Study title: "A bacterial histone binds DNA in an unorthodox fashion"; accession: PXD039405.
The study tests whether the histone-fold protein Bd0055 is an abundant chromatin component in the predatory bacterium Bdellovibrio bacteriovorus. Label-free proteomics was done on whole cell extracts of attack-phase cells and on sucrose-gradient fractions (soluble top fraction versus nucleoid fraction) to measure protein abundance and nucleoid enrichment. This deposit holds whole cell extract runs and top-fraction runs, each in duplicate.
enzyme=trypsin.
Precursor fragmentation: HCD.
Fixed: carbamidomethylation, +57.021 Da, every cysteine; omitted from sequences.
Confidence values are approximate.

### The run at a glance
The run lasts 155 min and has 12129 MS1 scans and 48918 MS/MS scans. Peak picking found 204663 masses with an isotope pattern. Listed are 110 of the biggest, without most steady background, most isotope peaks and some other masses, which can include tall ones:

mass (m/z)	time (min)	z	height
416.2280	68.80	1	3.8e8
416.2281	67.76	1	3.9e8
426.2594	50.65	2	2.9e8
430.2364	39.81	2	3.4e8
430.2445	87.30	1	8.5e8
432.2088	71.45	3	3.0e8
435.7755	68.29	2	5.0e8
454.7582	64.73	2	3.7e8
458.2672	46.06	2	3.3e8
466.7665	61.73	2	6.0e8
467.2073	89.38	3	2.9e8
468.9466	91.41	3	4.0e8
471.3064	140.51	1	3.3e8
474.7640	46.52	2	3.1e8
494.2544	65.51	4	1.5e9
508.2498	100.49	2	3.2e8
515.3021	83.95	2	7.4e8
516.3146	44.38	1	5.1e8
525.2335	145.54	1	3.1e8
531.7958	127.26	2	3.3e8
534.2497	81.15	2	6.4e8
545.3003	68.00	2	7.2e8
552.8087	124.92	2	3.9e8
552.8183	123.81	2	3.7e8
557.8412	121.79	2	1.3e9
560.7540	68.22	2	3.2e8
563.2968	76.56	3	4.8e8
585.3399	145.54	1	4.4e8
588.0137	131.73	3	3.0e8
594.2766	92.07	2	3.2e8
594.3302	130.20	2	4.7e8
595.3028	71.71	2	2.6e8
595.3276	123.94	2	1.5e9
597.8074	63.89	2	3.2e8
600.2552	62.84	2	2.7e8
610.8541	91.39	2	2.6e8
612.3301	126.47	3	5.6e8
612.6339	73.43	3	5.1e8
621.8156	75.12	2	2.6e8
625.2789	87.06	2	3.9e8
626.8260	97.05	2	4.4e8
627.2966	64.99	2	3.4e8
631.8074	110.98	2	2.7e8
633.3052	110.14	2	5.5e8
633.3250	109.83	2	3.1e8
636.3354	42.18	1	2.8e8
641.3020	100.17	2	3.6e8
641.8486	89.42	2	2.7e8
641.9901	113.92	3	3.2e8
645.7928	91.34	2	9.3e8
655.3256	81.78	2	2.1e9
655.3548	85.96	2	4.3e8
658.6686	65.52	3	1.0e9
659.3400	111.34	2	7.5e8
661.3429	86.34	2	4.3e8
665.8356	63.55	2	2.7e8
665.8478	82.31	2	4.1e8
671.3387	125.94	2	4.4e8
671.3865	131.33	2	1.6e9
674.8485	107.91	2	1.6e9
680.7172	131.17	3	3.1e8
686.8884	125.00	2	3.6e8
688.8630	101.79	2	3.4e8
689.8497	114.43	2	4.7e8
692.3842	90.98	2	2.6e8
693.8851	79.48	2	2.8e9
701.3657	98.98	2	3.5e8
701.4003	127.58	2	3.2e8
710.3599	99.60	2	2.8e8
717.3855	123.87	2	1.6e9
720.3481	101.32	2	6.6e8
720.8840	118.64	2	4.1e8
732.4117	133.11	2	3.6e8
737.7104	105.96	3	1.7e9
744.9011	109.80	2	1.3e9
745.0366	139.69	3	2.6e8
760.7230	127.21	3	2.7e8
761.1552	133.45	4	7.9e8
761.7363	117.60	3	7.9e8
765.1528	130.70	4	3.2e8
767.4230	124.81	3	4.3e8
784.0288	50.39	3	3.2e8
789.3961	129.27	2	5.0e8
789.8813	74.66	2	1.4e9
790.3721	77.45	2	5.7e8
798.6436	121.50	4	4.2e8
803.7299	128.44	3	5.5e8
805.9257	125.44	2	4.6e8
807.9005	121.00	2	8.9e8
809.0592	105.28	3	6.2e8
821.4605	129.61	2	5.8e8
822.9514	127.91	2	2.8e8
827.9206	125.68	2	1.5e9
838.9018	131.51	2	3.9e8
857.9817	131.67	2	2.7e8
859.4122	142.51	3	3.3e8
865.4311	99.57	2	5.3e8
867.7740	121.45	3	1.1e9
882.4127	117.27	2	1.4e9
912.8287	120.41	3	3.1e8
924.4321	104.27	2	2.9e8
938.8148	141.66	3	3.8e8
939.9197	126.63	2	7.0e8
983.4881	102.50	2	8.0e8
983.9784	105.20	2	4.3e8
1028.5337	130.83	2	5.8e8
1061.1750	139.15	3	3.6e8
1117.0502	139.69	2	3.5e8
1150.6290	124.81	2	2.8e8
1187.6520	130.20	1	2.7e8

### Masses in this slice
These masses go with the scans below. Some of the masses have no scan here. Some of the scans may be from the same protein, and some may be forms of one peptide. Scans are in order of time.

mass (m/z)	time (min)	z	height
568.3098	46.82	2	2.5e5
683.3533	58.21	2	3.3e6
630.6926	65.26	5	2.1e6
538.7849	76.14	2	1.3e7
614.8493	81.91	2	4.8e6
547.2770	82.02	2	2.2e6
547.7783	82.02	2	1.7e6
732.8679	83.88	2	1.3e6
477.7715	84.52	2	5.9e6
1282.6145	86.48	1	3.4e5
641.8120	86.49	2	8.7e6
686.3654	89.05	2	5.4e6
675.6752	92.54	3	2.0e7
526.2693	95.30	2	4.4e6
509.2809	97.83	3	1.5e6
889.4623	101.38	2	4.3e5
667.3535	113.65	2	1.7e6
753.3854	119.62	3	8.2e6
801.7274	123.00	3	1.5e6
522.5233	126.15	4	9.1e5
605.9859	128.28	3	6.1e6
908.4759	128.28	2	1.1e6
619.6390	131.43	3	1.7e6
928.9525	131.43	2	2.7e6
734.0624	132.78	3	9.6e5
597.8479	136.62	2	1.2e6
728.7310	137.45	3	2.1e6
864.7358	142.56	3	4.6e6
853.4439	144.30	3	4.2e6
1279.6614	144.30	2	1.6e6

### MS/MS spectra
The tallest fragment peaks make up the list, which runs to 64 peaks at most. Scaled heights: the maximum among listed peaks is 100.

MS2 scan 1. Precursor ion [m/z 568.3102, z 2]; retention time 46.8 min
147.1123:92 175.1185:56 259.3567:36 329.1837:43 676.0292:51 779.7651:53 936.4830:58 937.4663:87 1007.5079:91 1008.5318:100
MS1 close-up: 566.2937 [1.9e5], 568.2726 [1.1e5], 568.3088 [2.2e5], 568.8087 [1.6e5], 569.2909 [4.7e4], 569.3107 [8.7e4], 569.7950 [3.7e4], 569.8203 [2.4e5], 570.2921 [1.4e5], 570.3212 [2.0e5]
Peak annotations: 147.1123 [y1], 936.4830 [y7], 1007.5079 [y8], 329.1837 [b3]
Proposed peptide: KAEDRELFK
Reliability: 0.75
Protein: Carbamoyl phosphate synthase large chain (carB, Q8F832, Leptospira interrogans), if the peptide is right

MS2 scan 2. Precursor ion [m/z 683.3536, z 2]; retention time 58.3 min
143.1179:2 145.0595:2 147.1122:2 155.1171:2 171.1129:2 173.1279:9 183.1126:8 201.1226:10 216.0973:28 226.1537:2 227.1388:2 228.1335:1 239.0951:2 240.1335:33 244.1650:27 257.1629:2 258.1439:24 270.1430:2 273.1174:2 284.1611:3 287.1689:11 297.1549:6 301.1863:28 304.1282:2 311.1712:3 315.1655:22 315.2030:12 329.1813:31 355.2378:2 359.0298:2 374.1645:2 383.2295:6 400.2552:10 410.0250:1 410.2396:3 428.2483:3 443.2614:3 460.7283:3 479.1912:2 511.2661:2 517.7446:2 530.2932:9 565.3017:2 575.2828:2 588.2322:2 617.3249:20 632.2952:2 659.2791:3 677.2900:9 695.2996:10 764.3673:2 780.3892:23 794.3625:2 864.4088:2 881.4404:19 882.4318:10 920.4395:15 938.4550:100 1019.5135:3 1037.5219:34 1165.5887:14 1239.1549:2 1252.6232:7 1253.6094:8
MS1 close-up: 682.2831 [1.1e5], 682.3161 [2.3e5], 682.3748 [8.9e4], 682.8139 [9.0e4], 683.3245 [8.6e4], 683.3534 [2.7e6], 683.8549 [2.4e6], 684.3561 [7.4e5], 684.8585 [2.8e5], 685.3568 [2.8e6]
Peak annotations: 147.1122 [y1], 244.1650 [y2], 315.2030 [y3], 443.2614 [y4], 530.2932 [y5], 617.3249 [y6], 780.3892 [y7], 881.4404 [y8], 938.4550 [y9], 1037.5219 [y10], 1165.5887 [y12], 1252.6232 [y13], 201.1226 [b2], 258.1439 [b3], 329.1813 [b4], 428.2483 [b5], 226.1537 [y2-H2O], 227.1388 [y2-NH3], 864.4088 [y8-NH3], 920.4395 [y9-H2O], 460.7283 [y9-H2O²⁺], 1019.5135 [y10-H2O], 183.1126 [b2-H2O], 240.1335 [b3-H2O], 311.1712 [b4-H2O], 410.2396 [b5-H2O], 173.1279 [a2], 301.1863 [a4], 400.2552 [a5], 143.1179 [int(AV-CO)], 145.0595 [int(SG)], 171.1129 [int(AV)], 216.0973 [int(SQ)], 228.1335 [int(GAV)], 297.1549 [int(QAP)], 315.1655 [int(SGAV)], 374.1645 [int(SSQA)]
Proposed peptide: LSGAVGTYSSQAPK
Reliability: 0.99
Protein: Adenylosuccinate lyase (purB, Q6MLQ8)

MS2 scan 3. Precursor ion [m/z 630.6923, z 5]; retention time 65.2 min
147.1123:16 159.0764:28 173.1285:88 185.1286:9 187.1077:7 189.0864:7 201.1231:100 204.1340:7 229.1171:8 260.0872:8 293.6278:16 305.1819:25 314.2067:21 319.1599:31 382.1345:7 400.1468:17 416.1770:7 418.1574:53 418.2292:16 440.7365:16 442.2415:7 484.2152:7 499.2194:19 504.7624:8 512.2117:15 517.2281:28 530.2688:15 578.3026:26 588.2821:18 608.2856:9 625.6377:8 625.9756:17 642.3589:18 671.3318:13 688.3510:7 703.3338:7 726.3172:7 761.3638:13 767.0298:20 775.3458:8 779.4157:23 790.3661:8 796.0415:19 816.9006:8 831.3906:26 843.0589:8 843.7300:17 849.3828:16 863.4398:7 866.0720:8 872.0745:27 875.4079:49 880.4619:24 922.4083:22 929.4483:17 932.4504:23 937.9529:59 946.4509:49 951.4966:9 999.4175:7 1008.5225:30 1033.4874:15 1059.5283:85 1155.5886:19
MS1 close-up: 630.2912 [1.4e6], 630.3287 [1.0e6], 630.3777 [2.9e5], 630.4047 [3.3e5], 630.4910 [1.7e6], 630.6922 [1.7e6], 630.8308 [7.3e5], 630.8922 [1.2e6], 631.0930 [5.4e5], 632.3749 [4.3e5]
Peak annotations: 147.1123 [y1], 305.1819 [y3], 442.2415 [y4], 642.3589 [y6], 779.4157 [y7], 880.4619 [y8], 440.7365 [y8²⁺], 951.4966 [y9], 1008.5225 [y10], 504.7624 [y10²⁺], 1155.5886 [y11], 578.3026 [y11²⁺], 937.9529 [y18²⁺], 625.6377 [y18³⁺], 671.3318 [y19³⁺], 767.0298 [y22³⁺], 796.0415 [y23³⁺], 159.0764 [b2], 418.1574 [b5], 517.2281 [b6], 863.4398 [y8-NH3], 929.4483 [y18-NH3²⁺], 1033.4874 [y20-NH3²⁺], 400.1468 [b5-H2O], 499.2194 [b6-H2O], 260.0872 [int(GSD)], 625.9756 [y18³⁺ iso1]
Proposed peptide: TGGSDVSGTSTDAHPFTGTSEFGATHSLHGTK isolated at M+2
Reliability: 0.99
Protein: Probable acyl-CoA dehydrogenase (Bd2924, Q6MJ59)

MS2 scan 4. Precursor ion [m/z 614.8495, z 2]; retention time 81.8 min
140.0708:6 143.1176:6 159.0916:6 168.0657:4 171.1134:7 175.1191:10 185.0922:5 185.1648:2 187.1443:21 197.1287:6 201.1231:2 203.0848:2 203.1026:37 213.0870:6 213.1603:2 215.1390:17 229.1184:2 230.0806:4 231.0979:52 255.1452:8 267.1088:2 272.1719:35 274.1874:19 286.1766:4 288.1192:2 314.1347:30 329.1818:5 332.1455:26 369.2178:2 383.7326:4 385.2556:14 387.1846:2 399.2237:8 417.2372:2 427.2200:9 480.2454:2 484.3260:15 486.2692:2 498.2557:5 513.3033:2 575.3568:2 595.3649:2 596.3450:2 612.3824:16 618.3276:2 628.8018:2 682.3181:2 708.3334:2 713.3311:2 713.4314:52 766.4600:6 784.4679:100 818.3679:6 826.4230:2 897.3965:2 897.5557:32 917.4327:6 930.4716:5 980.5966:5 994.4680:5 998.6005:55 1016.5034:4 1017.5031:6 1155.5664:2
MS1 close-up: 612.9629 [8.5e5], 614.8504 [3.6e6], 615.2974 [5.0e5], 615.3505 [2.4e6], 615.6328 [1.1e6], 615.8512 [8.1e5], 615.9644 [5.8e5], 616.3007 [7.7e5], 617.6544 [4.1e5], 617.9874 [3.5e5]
Peak annotations: 175.1191 [y1], 272.1719 [y2], 385.2556 [y3], 484.3260 [y4], 612.3824 [y5], 713.4314 [y6], 784.4679 [y7], 897.5557 [y8], 998.6005 [y9], 231.0979 [b2], 332.1455 [b3], 255.1452 [y2-NH3], 766.4600 [y7-H2O], 383.7326 [y7-H2O²⁺], 980.5966 [y9-H2O], 213.0870 [b2-H2O], 314.1347 [b3-H2O], 427.2200 [b4-H2O], 498.2557 [b5-H2O], 203.1026 [a2], 185.1648 [int(VI-CO)], 187.1443 [int(TI-CO)], 197.1287 [int(TI-H2O)], 213.1603 [int(VI)], 215.1390 [int(TI)], 286.1766 [int(TIA)], 329.1818 [int(TQV)]
Proposed peptide: TETIATQVIPR
Reliability: 0.99
Protein: Adenylosuccinate lyase (purB, Q6MLQ8)

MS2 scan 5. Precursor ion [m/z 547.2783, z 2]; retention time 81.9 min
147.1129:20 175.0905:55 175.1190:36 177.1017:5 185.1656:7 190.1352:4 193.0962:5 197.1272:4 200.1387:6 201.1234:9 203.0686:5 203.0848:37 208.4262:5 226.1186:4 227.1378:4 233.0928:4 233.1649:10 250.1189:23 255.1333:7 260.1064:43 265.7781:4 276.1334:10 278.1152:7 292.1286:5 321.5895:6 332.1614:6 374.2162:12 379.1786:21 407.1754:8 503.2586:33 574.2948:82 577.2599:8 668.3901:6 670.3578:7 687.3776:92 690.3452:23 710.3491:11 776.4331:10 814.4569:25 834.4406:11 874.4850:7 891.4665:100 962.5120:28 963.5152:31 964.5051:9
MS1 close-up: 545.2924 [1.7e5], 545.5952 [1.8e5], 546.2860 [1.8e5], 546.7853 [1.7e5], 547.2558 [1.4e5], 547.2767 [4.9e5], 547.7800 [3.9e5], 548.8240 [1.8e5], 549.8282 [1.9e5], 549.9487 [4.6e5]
Peak annotations: 175.1190 [y1], 374.2162 [y3], 503.2586 [y4], 574.2948 [y5], 687.3776 [y6], 834.4406 [y7], 891.4665 [y8], 962.5120 [y9], 203.0848 [b2], 260.1064 [b3], 407.1754 [b4], 670.3578 [y6-NH3], 175.0905 [a2], 379.1786 [a4], 276.1334 [int(AGF)], 963.5152 [y9 iso1]
Proposed peptide: MAGFLAEAQR
Reliability: 0.99
Protein: Adenylosuccinate lyase (purB, Q6MLQ8)

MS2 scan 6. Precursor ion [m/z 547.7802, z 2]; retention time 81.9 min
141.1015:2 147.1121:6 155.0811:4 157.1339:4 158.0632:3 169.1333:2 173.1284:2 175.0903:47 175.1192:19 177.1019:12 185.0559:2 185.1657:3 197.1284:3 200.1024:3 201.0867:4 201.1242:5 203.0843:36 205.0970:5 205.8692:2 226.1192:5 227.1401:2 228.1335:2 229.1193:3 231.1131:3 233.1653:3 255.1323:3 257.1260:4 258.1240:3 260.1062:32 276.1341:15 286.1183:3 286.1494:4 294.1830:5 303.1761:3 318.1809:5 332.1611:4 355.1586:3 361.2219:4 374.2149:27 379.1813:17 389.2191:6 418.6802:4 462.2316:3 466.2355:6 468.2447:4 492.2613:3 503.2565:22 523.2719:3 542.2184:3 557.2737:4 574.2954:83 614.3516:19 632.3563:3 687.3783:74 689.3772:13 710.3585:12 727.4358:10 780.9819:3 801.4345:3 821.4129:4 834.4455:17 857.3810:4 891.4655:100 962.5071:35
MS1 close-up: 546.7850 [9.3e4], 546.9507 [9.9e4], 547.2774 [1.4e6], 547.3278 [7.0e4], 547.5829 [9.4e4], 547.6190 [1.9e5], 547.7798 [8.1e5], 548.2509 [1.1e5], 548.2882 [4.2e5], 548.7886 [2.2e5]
Peak annotations: 175.1192 [y1], 303.1761 [y2], 374.2149 [y3], 503.2565 [y4], 574.2954 [y5], 687.3783 [y6], 834.4455 [y7], 891.4655 [y8], 962.5071 [y9], 203.0843 [b2], 260.1062 [b3], 286.1494 [y2-NH3], 557.2737 [y5-NH3], 175.0903 [a2], 177.1019 [int(GF-CO)], 200.1024 [int(AQ)], 201.0867 [int(AE)], 205.0970 [int(GF)], 276.1341 [int(AGF)], 318.1809 [int(GFL)], 389.2191 [int(AGFL)]
Proposed peptide: MAGFLAEAQR isolated at M+1
Reliability: 0.99
Protein: Adenylosuccinate lyase (purB, Q6MLQ8)

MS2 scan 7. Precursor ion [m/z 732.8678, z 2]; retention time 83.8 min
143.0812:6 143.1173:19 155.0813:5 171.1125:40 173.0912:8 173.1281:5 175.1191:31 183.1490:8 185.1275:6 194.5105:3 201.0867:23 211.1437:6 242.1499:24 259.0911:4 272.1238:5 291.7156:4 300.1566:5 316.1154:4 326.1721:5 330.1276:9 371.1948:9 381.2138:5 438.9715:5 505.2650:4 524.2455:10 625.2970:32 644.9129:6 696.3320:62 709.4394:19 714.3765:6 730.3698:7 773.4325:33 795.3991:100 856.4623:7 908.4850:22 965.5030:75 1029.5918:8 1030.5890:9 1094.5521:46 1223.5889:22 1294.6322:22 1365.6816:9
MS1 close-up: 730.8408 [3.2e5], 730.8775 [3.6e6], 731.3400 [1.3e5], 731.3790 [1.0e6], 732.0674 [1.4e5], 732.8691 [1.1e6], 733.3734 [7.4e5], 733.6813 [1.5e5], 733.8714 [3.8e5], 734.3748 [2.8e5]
Peak annotations: 175.1191 [y1], 524.2455 [y4], 625.2970 [y5], 696.3320 [y6], 795.3991 [y7], 908.4850 [y8], 965.5030 [y9], 1094.5521 [y10], 1223.5889 [y11], 1294.6322 [y12], 1365.6816 [y13], 171.1125 [b2], 242.1499 [b3], 371.1948 [b4], 143.1173 [a2], 143.0812 [int(AA)], 155.0813 [int(AT-H2O)], 173.0912 [int(AT)], 201.0867 [int(AE)], 259.0911 [int(EE)], 272.1238 [int(AAE)], 300.1566 [int(EGI)], 316.1154 [int(EEG)], 330.1276 [int(AEE)]
Proposed peptide: VAAEEGIVATAYDR
Reliability: 0.99
Protein: Probable acyl-CoA dehydrogenase (Bd2924, Q6MJ59)

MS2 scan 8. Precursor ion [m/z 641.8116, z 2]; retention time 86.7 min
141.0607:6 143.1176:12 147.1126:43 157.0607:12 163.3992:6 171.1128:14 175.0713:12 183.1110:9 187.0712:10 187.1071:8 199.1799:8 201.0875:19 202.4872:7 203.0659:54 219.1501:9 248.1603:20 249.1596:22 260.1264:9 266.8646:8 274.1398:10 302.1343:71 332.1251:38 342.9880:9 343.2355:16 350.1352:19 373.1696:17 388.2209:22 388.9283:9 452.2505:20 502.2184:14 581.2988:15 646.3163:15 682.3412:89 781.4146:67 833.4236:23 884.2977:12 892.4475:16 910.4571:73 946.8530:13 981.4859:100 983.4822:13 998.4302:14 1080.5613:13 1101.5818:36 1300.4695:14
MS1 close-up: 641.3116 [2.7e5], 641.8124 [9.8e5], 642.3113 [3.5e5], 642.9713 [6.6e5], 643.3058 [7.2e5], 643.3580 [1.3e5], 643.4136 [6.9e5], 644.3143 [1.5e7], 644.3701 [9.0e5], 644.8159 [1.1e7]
Peak annotations: 147.1126 [y1], 248.1603 [y2], 452.2505 [y4], 581.2988 [y5], 682.3412 [y6], 781.4146 [y7], 910.4571 [y8], 981.4859 [y9], 1080.5613 [y10], 203.0659 [b2], 302.1343 [b3], 373.1696 [b4], 502.2184 [b5], 892.4475 [y8-H2O], 175.0713 [a2], 274.1398 [a3], 143.1176 [int(VA-CO)], 171.1128 [int(VA)], 187.0712 [int(EG)], 201.0875 [int(AE)]
Proposed peptide: SDVAEVTEGFTK
Reliability: 0.99
Protein: Adenylosuccinate lyase (purB, Q6MLQ8)

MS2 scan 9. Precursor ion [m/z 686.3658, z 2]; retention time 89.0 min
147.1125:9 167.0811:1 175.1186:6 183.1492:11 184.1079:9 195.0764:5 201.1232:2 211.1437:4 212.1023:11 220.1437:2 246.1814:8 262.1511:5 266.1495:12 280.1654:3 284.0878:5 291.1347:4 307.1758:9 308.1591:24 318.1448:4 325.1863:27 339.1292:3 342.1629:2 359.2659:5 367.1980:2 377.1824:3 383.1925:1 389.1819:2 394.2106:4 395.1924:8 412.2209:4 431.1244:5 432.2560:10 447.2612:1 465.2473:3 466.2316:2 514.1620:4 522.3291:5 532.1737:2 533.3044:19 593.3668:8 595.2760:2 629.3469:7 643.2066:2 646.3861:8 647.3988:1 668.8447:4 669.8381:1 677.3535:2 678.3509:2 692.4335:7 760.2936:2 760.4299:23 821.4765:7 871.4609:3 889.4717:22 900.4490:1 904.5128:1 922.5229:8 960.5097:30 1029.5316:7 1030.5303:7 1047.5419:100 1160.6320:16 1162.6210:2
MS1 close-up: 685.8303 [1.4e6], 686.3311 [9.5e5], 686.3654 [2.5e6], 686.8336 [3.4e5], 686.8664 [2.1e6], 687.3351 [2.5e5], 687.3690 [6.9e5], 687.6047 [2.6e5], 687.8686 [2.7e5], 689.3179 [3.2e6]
Peak annotations: 175.1186 [y1], 262.1511 [y2], 432.2560 [y4], 533.3044 [y5], 646.3861 [y6], 760.4299 [y7], 889.4717 [y8], 960.5097 [y9], 1047.5419 [y10], 1160.6320 [y11], 629.3469 [y12²⁺], 212.1023 [b2], 325.1863 [b3], 412.2209 [b4], 871.4609 [y8-H2O], 1029.5316 [y10-H2O], 195.0764 [b2-NH3], 307.1758 [b3-H2O], 308.1591 [b3-NH3], 394.2106 [b4-H2O], 395.1924 [b4-NH3], 465.2473 [b5-H2O], 466.2316 [b5-NH3], 595.2760 [b6-NH3], 184.1079 [a2], 677.3535 [precursor-H2O²⁺], 183.1492 [int(PI-CO)], 201.1232 [int(IS)], 211.1437 [int(PI)], 1030.5303 [y10-H2O iso1]
Proposed peptide: NPISAENITGLSR
Reliability: 0.99
Protein: Adenylosuccinate lyase (purB, Q6MLQ8)

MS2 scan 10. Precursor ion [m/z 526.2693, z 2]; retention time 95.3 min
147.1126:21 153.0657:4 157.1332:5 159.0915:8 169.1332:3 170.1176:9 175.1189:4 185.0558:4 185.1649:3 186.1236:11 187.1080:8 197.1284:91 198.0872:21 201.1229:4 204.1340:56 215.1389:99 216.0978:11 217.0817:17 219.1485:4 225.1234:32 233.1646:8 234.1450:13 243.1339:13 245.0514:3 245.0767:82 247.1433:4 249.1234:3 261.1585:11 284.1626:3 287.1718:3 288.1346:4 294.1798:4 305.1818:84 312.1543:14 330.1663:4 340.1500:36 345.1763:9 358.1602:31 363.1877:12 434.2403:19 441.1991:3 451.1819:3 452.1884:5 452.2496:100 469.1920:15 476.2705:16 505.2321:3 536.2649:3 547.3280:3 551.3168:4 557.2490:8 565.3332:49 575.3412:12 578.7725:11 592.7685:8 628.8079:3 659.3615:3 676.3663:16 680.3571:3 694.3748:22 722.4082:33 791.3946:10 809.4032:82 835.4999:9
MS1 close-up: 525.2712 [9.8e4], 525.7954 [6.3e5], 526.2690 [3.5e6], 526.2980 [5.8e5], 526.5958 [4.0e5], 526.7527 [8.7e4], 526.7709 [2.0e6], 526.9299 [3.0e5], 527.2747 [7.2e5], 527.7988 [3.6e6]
Peak annotations: 147.1126 [y1], 204.1340 [y2], 305.1818 [y3], 452.2496 [y4], 565.3332 [y5], 694.3748 [y6], 809.4032 [y7], 243.1339 [b2], 358.1602 [b3], 186.1236 [y2-H2O], 187.1080 [y2-NH3], 287.1718 [y3-H2O], 434.2403 [y4-H2O], 547.3280 [y5-H2O], 676.3663 [y6-H2O], 791.3946 [y7-H2O], 225.1234 [b2-H2O], 340.1500 [b3-H2O], 469.1920 [b4-H2O], 215.1389 [a2], 330.1663 [a3], 217.0817 [int(DE-CO)], 233.1646 [int(IF-CO)], 245.0767 [int(DE)], 249.1234 [int(FT)], 261.1585 [int(IF)], 505.2321 [int(DEIF)]
Proposed peptide: EIDEIFTGK
Reliability: 0.99
Protein: Adenylosuccinate lyase (purB, Q6MLQ8)
Apparently also in the isolation window: GSALFVIESK/2 at m/z 525.80, with 216.0978 [b3], 234.1450 [y2], 363.1877 [y3], 476.2705 [y4], 575.3412 [y5], 722.4082 [y6]

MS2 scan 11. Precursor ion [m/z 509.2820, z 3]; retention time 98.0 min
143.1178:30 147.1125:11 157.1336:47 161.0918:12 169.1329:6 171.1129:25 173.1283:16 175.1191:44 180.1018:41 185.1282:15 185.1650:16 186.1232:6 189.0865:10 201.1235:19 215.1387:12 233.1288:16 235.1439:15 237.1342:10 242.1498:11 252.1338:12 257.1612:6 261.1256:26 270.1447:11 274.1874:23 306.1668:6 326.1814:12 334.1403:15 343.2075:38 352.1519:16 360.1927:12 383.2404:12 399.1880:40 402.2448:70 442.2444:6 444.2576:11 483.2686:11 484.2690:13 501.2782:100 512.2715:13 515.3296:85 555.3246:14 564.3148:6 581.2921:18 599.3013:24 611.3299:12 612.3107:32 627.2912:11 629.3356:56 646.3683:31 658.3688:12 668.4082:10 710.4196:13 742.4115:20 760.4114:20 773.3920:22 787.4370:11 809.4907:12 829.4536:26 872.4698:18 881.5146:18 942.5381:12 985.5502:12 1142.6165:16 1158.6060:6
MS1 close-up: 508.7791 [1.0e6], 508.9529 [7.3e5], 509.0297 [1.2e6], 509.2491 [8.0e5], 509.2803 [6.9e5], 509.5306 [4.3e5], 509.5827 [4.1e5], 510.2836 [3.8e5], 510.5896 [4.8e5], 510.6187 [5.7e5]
Peak annotations: 175.1191 [y1], 343.2075 [y3], 444.2576 [y4], 501.2782 [y5], 629.3356 [y6], 829.4536 [y8], 942.5381 [y9], 1142.6165 [y11], 185.1282 [b2], 326.1814 [y3-NH3], 483.2686 [y5-H2O], 611.3299 [y6-H2O], 612.3107 [y6-NH3], 306.1668 [y6-H2O²⁺], 157.1336 [a2], 252.1338 [int(PTA-H2O)], 270.1447 [int(PTA)], 399.1880 [int(PTAE)], 512.2715 [int(PTAEL)], 599.3013 [int(PTAELS)]
Proposed peptide: ALPTAELSLQGTPAR isolated at M+1
Reliability: 0.90
Protein: Probable acyl-CoA dehydrogenase (Bd2924, Q6MJ59)

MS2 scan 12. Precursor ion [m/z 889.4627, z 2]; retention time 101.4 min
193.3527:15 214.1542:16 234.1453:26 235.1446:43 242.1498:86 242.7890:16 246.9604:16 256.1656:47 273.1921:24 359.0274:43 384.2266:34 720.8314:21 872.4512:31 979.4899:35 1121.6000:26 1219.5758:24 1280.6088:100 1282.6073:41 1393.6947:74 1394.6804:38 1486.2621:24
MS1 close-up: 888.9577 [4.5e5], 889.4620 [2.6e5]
Peak annotations: none
Proposed peptide: unidentified

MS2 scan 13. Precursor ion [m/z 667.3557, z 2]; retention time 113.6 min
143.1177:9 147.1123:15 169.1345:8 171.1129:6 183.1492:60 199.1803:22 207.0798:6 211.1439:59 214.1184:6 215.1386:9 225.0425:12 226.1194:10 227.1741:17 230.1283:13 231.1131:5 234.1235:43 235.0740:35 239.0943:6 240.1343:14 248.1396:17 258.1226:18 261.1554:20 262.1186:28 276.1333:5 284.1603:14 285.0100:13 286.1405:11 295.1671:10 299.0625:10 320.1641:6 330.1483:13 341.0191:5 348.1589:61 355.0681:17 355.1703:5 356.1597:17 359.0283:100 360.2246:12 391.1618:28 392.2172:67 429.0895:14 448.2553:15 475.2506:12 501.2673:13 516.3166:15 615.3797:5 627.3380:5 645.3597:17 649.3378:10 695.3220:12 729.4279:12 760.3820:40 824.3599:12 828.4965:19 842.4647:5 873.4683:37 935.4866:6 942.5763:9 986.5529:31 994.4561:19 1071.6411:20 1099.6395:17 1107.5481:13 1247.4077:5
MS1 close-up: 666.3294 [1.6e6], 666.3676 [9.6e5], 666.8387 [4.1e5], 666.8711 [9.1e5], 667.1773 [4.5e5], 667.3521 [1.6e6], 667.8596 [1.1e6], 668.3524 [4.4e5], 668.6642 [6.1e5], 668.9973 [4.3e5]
Peak annotations: 147.1123 [y1], 261.1554 [y2], 360.2246 [y3], 475.2506 [y4], 645.3597 [y6], 760.3820 [y7], 873.4683 [y8], 986.5529 [y9], 1099.6395 [y10], 235.0740 [b2], 348.1589 [b3], 284.1603 [b3-CH4SO], 330.1483 [b3-H2O], 207.0798 [a2], 320.1641 [a3], 286.1405 [int(LDG)]
Proposed peptide: M[+15.9949]SILLDGLDVNK
Reliability: 0.99
Protein: Adenylosuccinate lyase (purB, Q6MLQ8)

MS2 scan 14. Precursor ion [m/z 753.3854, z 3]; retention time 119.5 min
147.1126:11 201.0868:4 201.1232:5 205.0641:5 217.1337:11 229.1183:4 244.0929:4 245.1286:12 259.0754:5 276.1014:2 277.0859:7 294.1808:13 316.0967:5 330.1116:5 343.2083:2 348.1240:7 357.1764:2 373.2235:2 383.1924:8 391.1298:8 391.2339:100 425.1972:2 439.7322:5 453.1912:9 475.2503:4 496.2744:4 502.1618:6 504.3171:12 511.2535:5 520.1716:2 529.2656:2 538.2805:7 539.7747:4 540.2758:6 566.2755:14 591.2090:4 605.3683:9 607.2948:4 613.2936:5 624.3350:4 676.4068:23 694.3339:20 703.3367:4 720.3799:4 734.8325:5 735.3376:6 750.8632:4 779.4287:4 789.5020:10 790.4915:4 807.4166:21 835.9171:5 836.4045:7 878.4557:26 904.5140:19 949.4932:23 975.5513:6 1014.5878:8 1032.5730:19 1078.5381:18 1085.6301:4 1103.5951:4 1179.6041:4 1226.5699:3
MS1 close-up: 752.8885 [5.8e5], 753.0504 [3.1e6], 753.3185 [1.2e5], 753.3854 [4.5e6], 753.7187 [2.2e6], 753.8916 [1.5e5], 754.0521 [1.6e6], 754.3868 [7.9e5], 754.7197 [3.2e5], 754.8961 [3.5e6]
Peak annotations: none
Proposed peptide: unassigned

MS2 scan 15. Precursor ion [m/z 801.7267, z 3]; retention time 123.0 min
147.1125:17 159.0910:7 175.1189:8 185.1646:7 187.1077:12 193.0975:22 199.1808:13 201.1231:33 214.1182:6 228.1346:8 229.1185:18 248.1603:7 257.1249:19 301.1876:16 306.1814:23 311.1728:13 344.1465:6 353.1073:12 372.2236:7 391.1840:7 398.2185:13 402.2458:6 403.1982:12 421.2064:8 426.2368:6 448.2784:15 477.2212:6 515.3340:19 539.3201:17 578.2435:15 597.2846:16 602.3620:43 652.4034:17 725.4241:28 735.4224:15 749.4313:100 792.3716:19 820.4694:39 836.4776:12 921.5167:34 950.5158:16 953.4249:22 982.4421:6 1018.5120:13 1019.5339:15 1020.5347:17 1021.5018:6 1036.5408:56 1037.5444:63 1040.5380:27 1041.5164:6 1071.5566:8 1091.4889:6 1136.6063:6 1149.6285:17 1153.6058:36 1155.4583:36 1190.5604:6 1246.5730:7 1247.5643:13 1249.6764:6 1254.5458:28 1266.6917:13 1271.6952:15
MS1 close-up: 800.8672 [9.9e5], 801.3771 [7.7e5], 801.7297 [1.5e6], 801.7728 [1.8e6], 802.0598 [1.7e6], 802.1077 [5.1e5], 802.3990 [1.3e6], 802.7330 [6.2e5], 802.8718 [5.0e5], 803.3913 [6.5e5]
Peak annotations: 175.1189 [y1], 402.2458 [y3], 515.3340 [y4], 602.3620 [y5], 749.4313 [y6], 820.4694 [y7], 921.5167 [y8], 1036.5408 [y9], 1149.6285 [y10], 398.2185 [b3], 953.4249 [b8], 578.2435 [b10²⁺], 1254.5458 [b11], 201.1231 [int(SL)], 228.1346 [int(QV)], 229.1185 [int(LD)], 1037.5444 [y9 iso1]
Proposed peptide: FIHYGM[+15.9949]TSSDVLDTAFSLQVR
Reliability: 0.99
Protein: Adenylosuccinate lyase (purB, Q6MLQ8)

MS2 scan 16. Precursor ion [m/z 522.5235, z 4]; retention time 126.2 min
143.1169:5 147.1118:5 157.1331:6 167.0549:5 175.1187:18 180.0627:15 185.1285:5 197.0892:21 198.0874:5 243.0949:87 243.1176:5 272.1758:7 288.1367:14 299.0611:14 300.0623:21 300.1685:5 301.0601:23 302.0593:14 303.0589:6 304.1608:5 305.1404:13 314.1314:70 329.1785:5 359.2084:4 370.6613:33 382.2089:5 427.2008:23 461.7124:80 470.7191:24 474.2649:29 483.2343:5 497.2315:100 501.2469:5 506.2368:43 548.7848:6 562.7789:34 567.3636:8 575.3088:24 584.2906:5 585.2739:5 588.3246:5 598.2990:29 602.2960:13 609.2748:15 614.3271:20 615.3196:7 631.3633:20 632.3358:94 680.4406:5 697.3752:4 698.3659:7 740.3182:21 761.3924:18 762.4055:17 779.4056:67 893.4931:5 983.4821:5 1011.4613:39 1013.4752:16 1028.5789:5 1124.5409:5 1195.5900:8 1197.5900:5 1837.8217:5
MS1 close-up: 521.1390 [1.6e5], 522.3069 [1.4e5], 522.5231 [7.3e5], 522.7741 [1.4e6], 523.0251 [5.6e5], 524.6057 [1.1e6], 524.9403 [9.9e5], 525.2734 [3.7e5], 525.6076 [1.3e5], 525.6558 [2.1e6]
Peak annotations: 175.1187 [y1], 304.1608 [y2], 474.2649 [y4], 575.3088 [y5], 632.3358 [y6], 779.4056 [y7], 609.2748 [b5], 305.1404 [b5²⁺], 740.3182 [b6], 370.6613 [b6²⁺], 427.2008 [b7²⁺], 470.7191 [b8²⁺], 1011.4613 [b9], 506.2368 [b9²⁺], 1124.5409 [b10], 562.7789 [b10²⁺], 1195.5900 [b11], 598.2990 [b11²⁺], 614.3271 [y6-H2O], 761.3924 [y7-H2O], 461.7124 [b8-H2O²⁺], 497.2315 [b9-H2O²⁺], 157.1331 [int(AL-CO)], 185.1285 [int(AL)]
Proposed peptide: DRHAEMLSALALFGTGLER
Reliability: 0.99
Protein: Adenylosuccinate lyase (purB, Q6MLQ8)

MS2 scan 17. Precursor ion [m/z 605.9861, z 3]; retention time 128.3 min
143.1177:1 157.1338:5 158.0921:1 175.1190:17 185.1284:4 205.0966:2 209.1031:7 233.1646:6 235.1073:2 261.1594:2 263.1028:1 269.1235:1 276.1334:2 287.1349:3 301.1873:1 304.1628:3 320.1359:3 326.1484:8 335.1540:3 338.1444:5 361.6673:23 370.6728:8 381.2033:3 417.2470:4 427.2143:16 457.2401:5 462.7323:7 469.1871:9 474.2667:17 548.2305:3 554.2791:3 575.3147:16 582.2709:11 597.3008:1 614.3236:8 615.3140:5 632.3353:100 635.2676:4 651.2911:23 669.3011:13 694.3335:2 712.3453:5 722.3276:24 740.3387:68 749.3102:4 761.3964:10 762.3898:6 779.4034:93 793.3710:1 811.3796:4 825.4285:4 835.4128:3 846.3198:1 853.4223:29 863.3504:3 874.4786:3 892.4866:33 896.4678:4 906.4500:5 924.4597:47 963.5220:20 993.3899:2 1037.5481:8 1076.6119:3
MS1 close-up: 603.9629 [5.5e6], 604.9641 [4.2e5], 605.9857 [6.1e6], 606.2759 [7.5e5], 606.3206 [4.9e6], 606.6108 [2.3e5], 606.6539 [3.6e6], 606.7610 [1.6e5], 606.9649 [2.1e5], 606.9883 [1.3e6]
Relative to scan 16, the neutral mass is about 271.13 Da lighter. Recurring here: scan 16's y1, y2, y4, y5, y6 and y7. Moved by the same mass, divided by the ion's charge: scan 16's b5 to 338.1444 (b3 here), b6 to 469.1871 (b4 here), b8²⁺ to 335.1540 (b6²⁺ here), b9 to 740.3387 (b7 here), b9²⁺ to 370.6728 (b7²⁺ here).
Peak annotations: 175.1190 [y1], 304.1628 [y2], 417.2470 [y3], 474.2667 [y4], 575.3147 [y5], 632.3353 [y6], 779.4034 [y7], 892.4866 [y8], 963.5220 [y9], 1076.6119 [y10], 209.1031 [b2], 338.1444 [b3], 469.1871 [b4], 582.2709 [b5], 669.3011 [b6], 335.1540 [b6²⁺], 740.3387 [b7], 370.6728 [b7²⁺], 853.4223 [b8], 427.2143 [b8²⁺], 924.4597 [b9], 462.7323 [b9²⁺], 1037.5481 [b10], 158.0921 [y1-NH3], 287.1349 [y2-NH3], 457.2401 [y4-NH3], 614.3236 [y6-H2O], 615.3140 [y6-NH3], 761.3964 [y7-H2O], 381.2033 [y7-H2O²⁺], 874.4786 [y8-H2O], 320.1359 [b3-H2O], 651.2911 [b6-H2O], 326.1484 [b6-H2O²⁺], 722.3276 [b7-H2O], 361.6673 [b7-H2O²⁺], 835.4128 [b8-H2O], 906.4500 [b9-H2O], 554.2791 [a5], 712.3453 [a7], 825.4285 [a8], 896.4678 [a9], 157.1338 [int(AL-CO)], 185.1284 [int(AL)], 205.0966 [int(FG)], 233.1646 [int(LF-CO)], 261.1594 [int(LF)]
Proposed peptide: HAEMLSALALFGTGLER
Reliability: 0.99
Protein: Adenylosuccinate lyase (purB, Q6MLQ8)

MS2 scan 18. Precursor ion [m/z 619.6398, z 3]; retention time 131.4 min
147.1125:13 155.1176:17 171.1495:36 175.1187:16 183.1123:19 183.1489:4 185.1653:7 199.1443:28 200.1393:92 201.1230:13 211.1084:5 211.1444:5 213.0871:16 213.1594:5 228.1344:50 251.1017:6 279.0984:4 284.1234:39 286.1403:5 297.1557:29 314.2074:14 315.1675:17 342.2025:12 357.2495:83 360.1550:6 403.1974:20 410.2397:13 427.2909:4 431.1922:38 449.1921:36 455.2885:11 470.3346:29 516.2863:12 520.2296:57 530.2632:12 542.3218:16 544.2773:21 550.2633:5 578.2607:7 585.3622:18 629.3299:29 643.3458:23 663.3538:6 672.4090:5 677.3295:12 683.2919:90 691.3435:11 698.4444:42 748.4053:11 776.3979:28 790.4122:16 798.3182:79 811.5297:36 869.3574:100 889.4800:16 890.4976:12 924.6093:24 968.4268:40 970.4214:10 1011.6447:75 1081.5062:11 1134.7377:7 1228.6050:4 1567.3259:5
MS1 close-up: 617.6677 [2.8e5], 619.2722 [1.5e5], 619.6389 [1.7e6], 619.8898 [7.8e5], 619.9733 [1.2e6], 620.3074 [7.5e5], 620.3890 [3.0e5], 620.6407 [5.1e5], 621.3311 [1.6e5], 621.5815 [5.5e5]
Peak annotations: 175.1187 [y1], 449.1921 [y3], 520.2296 [y4], 683.2919 [y5], 798.3182 [y6], 869.3574 [y7], 968.4268 [y8], 1081.5062 [y9], 199.1443 [b2], 629.3299 [b6], 776.3979 [b7], 889.4800 [b8], 171.1495 [a2], 748.4053 [a7], 284.1234 [int(PDA)], 286.1403 [int(VAD)], 360.1550 [int(FPD)], 431.1922 [int(FPDA)], 544.2773 [int(PDAFI)], 643.3458 [int(PDAFIV)]
Proposed peptide: VVFPDAFIVADYACNR
Reliability: 0.99
Protein: Adenylosuccinate lyase (purB, Q6MLQ8)
Apparently also in the isolation window: NLSLILDIPLK/2 at m/z 619.89, with 147.1125 [y1], 228.1344 [b2], 315.1675 [b3], 357.2495 [y3], 470.3346 [y4], 585.3622 [y5], 698.4444 [y6], 811.5297 [y7], 924.6093 [y8], 1011.6447 [y9]

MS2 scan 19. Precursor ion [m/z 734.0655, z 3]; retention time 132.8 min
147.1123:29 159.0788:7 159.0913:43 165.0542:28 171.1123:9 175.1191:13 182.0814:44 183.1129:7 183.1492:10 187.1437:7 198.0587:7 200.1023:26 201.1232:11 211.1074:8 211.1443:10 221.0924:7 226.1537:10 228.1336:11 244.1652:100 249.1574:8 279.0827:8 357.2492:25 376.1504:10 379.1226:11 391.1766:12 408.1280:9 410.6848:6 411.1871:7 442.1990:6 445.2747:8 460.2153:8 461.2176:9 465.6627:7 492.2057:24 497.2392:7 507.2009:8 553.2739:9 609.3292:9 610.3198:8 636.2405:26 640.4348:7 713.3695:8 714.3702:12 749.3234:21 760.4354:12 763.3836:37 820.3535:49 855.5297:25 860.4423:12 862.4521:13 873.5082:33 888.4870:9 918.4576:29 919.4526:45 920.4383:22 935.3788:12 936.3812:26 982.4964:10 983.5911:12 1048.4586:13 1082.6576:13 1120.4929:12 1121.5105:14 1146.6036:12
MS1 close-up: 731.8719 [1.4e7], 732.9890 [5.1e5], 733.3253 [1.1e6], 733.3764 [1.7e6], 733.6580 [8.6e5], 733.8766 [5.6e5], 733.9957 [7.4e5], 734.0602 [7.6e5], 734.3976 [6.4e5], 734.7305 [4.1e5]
Peak annotations: 147.1123 [y1], 244.1652 [y2], 357.2492 [y3], 640.4348 [y6], 855.5297 [y8], 983.5911 [y9], 1082.6576 [y10], 279.0827 [b2], 408.1280 [b3], 507.2009 [b4], 636.2405 [b5], 749.3234 [b6], 820.3535 [b7], 226.1537 [y2-H2O], 376.1504 [int(M[+15.9949]EV)]
Proposed peptide: MM[+15.9949]EVEIAVAQVQSQLGIIPK
Reliability: 0.50
Other candidates: M[+15.9949]MEVEIAVAQVQSQLGIIPK 0.45
Protein: Adenylosuccinate lyase (purB, Q6MLQ8)

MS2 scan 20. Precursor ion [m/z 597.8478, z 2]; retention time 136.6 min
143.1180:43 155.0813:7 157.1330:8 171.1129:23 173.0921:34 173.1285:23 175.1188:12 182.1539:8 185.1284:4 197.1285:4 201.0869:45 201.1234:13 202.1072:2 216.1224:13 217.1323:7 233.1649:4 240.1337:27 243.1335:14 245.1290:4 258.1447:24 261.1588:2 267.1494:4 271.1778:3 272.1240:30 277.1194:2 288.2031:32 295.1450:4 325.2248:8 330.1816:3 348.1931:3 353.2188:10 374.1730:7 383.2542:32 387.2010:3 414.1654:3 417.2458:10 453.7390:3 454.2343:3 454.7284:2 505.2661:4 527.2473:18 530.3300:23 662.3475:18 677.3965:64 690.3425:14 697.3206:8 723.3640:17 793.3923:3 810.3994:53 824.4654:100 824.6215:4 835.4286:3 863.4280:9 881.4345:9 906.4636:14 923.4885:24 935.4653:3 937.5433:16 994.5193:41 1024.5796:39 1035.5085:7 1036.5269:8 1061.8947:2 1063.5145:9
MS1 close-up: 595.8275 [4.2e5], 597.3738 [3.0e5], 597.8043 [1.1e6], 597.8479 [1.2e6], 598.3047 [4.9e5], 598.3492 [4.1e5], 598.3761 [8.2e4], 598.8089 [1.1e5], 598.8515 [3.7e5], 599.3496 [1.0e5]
Peak annotations: 175.1188 [y1], 288.2031 [y2], 417.2458 [y3], 530.3300 [y4], 677.3965 [y5], 824.4654 [y6], 937.5433 [y7], 1024.5796 [y8], 171.1129 [b2], 258.1447 [b3], 271.1778 [y2-NH3], 240.1337 [b3-H2O], 353.2188 [b4-H2O], 143.1180 [a2], 173.1285 [int(LS-CO)], 201.1234 [int(LS)], 233.1649 [int(LF-CO)], 243.1335 [int(LE)], 261.1588 [int(LF)], 267.1494 [int(FF-CO)], 295.1450 [int(FF)], 330.1816 [int(SLF-H2O)], 348.1931 [int(SLF)]
Proposed peptide: GLSLFFLELR
Reliability: 0.99
Protein: Probable acyl-CoA dehydrogenase (Bd2924, Q6MJ59)

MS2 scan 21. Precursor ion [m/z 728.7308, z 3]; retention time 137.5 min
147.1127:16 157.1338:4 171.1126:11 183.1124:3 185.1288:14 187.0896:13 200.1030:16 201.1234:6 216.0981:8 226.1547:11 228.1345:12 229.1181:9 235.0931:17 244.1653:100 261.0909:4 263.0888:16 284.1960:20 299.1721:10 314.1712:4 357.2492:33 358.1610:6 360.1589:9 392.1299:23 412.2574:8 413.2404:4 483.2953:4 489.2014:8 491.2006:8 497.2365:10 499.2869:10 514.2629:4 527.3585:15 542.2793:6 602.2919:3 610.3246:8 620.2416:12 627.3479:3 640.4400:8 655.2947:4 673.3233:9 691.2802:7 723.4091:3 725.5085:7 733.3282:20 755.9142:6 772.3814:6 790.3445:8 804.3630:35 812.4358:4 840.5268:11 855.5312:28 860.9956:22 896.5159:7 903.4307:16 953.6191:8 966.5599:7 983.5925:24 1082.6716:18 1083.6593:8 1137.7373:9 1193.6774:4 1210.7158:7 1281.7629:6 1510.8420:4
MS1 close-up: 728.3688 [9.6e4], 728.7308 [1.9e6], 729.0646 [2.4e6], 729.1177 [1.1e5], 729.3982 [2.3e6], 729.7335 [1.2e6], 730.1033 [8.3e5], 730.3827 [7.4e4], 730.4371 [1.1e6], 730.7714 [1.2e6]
Peak annotations: 147.1127 [y1], 244.1653 [y2], 357.2492 [y3], 527.3585 [y5], 640.4400 [y6], 855.5312 [y8], 983.5925 [y9], 1082.6716 [y10], 1210.7158 [y11], 1281.7629 [y12], 263.0888 [b2], 392.1299 [b3], 491.2006 [b4], 620.2416 [b5], 733.3282 [b6], 804.3630 [b7], 903.4307 [b8], 226.1547 [y2-H2O], 966.5599 [y9-NH3], 483.2953 [y9-H2O²⁺], 1193.6774 [y11-NH3], 235.0931 [a2], 157.1338 [int(IA-CO)], 171.1126 [int(AV)], 185.1288 [int(IA)], 200.1030 [int(AQ)], 201.1234 [int(EV-CO)], 216.0981 [int(QS)], 228.1345 [int(QV)], 229.1181 [int(EV)], 261.0909 [int(ME)], 284.1960 [int(IAV)], 299.1721 [int(VAQ)], 314.1712 [int(EIA)], 358.1610 [int(EVE)], 360.1589 [int(MEV)], 412.2574 [int(QLGI)], 413.2404 [int(VEIA)], 489.2014 [int(MEVE)]
Proposed peptide: MMEVEIAVAQVQSQLGIIPK
Reliability: 0.99
Protein: Adenylosuccinate lyase (purB, Q6MLQ8)

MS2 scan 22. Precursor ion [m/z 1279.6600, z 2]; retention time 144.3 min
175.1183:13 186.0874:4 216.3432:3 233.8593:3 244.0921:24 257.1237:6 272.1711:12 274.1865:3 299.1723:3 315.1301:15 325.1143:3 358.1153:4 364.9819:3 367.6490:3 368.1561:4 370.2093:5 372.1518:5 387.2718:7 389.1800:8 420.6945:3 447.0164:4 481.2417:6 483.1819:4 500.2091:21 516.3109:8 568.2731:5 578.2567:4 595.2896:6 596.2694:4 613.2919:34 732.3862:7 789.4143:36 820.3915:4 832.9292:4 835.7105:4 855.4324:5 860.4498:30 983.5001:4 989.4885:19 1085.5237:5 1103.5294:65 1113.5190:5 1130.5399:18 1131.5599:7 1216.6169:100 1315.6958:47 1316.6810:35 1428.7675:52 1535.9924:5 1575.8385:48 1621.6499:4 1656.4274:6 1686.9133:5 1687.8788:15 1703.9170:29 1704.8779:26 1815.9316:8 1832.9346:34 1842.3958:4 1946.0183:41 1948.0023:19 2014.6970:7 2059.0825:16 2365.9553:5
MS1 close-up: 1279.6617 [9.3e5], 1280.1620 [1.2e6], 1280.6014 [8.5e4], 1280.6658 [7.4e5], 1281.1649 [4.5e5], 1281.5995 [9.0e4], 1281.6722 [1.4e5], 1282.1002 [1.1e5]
Peak annotations: 175.1183 [y1], 274.1865 [y2], 387.2718 [y3], 516.3109 [y4], 732.3862 [y6], 789.4143 [y7], 860.4498 [y8], 989.4885 [y9], 1103.5294 [y10], 1216.6169 [y11], 1315.6958 [y12], 1428.7675 [y13], 1575.8385 [y14], 1832.9346 [y16], 1946.0183 [y17], 2059.0825 [y18], 244.0921 [b2], 315.1301 [b3], 372.1518 [b4], 500.2091 [b5], 613.2919 [b6], 1130.5399 [b10], 1085.5237 [y10-H2O], 1815.9316 [y16-NH3], 483.1819 [b5-NH3], 595.2896 [b6-H2O], 596.2694 [b6-NH3], 1113.5190 [b10-NH3], 186.0874 [int(GQ)], 257.1237 [int(QAG)], 299.1723 [int(GQI)], 370.2093 [int(AGQI)]
Proposed peptide: DQAGQILEQFLVLNEAGSEELVR
Reliability: 0.99
Protein: Probable acyl-CoA dehydrogenase (Bd2924, Q6MJ59)

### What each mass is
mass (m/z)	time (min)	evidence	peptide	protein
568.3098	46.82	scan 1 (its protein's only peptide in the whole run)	KAEDRELFK (uncertain)	carB, if the peptide is right (rests on one peptide)
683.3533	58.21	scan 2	LSGAVGTYSSQAPK	purB
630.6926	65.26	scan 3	TGGSDVSGTSTDAHPFTGTSEFGATHSLHGTK isolated at M+2	Probable acyl-CoA dehydrogenase (Q6MJ59)
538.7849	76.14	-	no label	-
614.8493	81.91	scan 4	TETIATQVIPR	purB
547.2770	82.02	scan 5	MAGFLAEAQR	purB
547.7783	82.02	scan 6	MAGFLAEAQR isolated at M+1	purB
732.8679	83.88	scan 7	VAAEEGIVATAYDR	Probable acyl-CoA dehydrogenase (Q6MJ59)
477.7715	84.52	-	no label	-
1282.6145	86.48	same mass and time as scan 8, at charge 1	SDVAEVTEGFTK	purB
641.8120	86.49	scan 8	SDVAEVTEGFTK	purB
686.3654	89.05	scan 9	NPISAENITGLSR	purB
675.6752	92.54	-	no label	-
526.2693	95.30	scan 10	EIDEIFTGK	purB
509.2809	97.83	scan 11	ALPTAELSLQGTPAR isolated at M+1	Probable acyl-CoA dehydrogenase (Q6MJ59)
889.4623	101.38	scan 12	no label	-
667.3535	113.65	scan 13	M[+15.9949]SILLDGLDVNK	purB
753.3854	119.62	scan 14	no label	-
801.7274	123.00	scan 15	FIHYGM[+15.9949]TSSDVLDTAFSLQVR	purB
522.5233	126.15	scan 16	DRHAEMLSALALFGTGLER	purB
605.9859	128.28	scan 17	HAEMLSALALFGTGLER	purB
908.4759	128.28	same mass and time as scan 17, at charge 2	HAEMLSALALFGTGLER	purB
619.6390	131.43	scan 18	VVFPDAFIVADYACNR	purB
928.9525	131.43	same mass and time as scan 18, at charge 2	VVFPDAFIVADYACNR	purB
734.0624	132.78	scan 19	MM[+15.9949]EVEIAVAQVQSQLGIIPK (site uncertain)	purB
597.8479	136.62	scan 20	GLSLFFLELR	Probable acyl-CoA dehydrogenase (Q6MJ59)
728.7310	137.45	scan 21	MMEVEIAVAQVQSQLGIIPK	purB
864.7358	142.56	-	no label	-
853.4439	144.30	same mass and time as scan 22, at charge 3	DQAGQILEQFLVLNEAGSEELVR	Probable acyl-CoA dehydrogenase (Q6MJ59)
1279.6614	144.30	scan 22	DQAGQILEQFLVLNEAGSEELVR	Probable acyl-CoA dehydrogenase (Q6MJ59)

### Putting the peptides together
- Scans 2, 4, 5, 6, 8, 9, 10, 13, 15, 16, 17, 18, 19 and 21: 12 peptides of Adenylosuccinate lyase (purB, Q6MLQ8). These scans cover residues 14-33, 78-98, 145-154, 171-184, 197-226, 237-248, 261-273, 302-329 and 397-405 of its 418 residues.
- Scans 3, 7, 11, 20 and 22: 5 peptides of Probable acyl-CoA dehydrogenase (Bd2924, Q6MJ59). These scans cover residues 91-104, 177-208, 234-243, 265-279 and 446-468 of its 505 residues.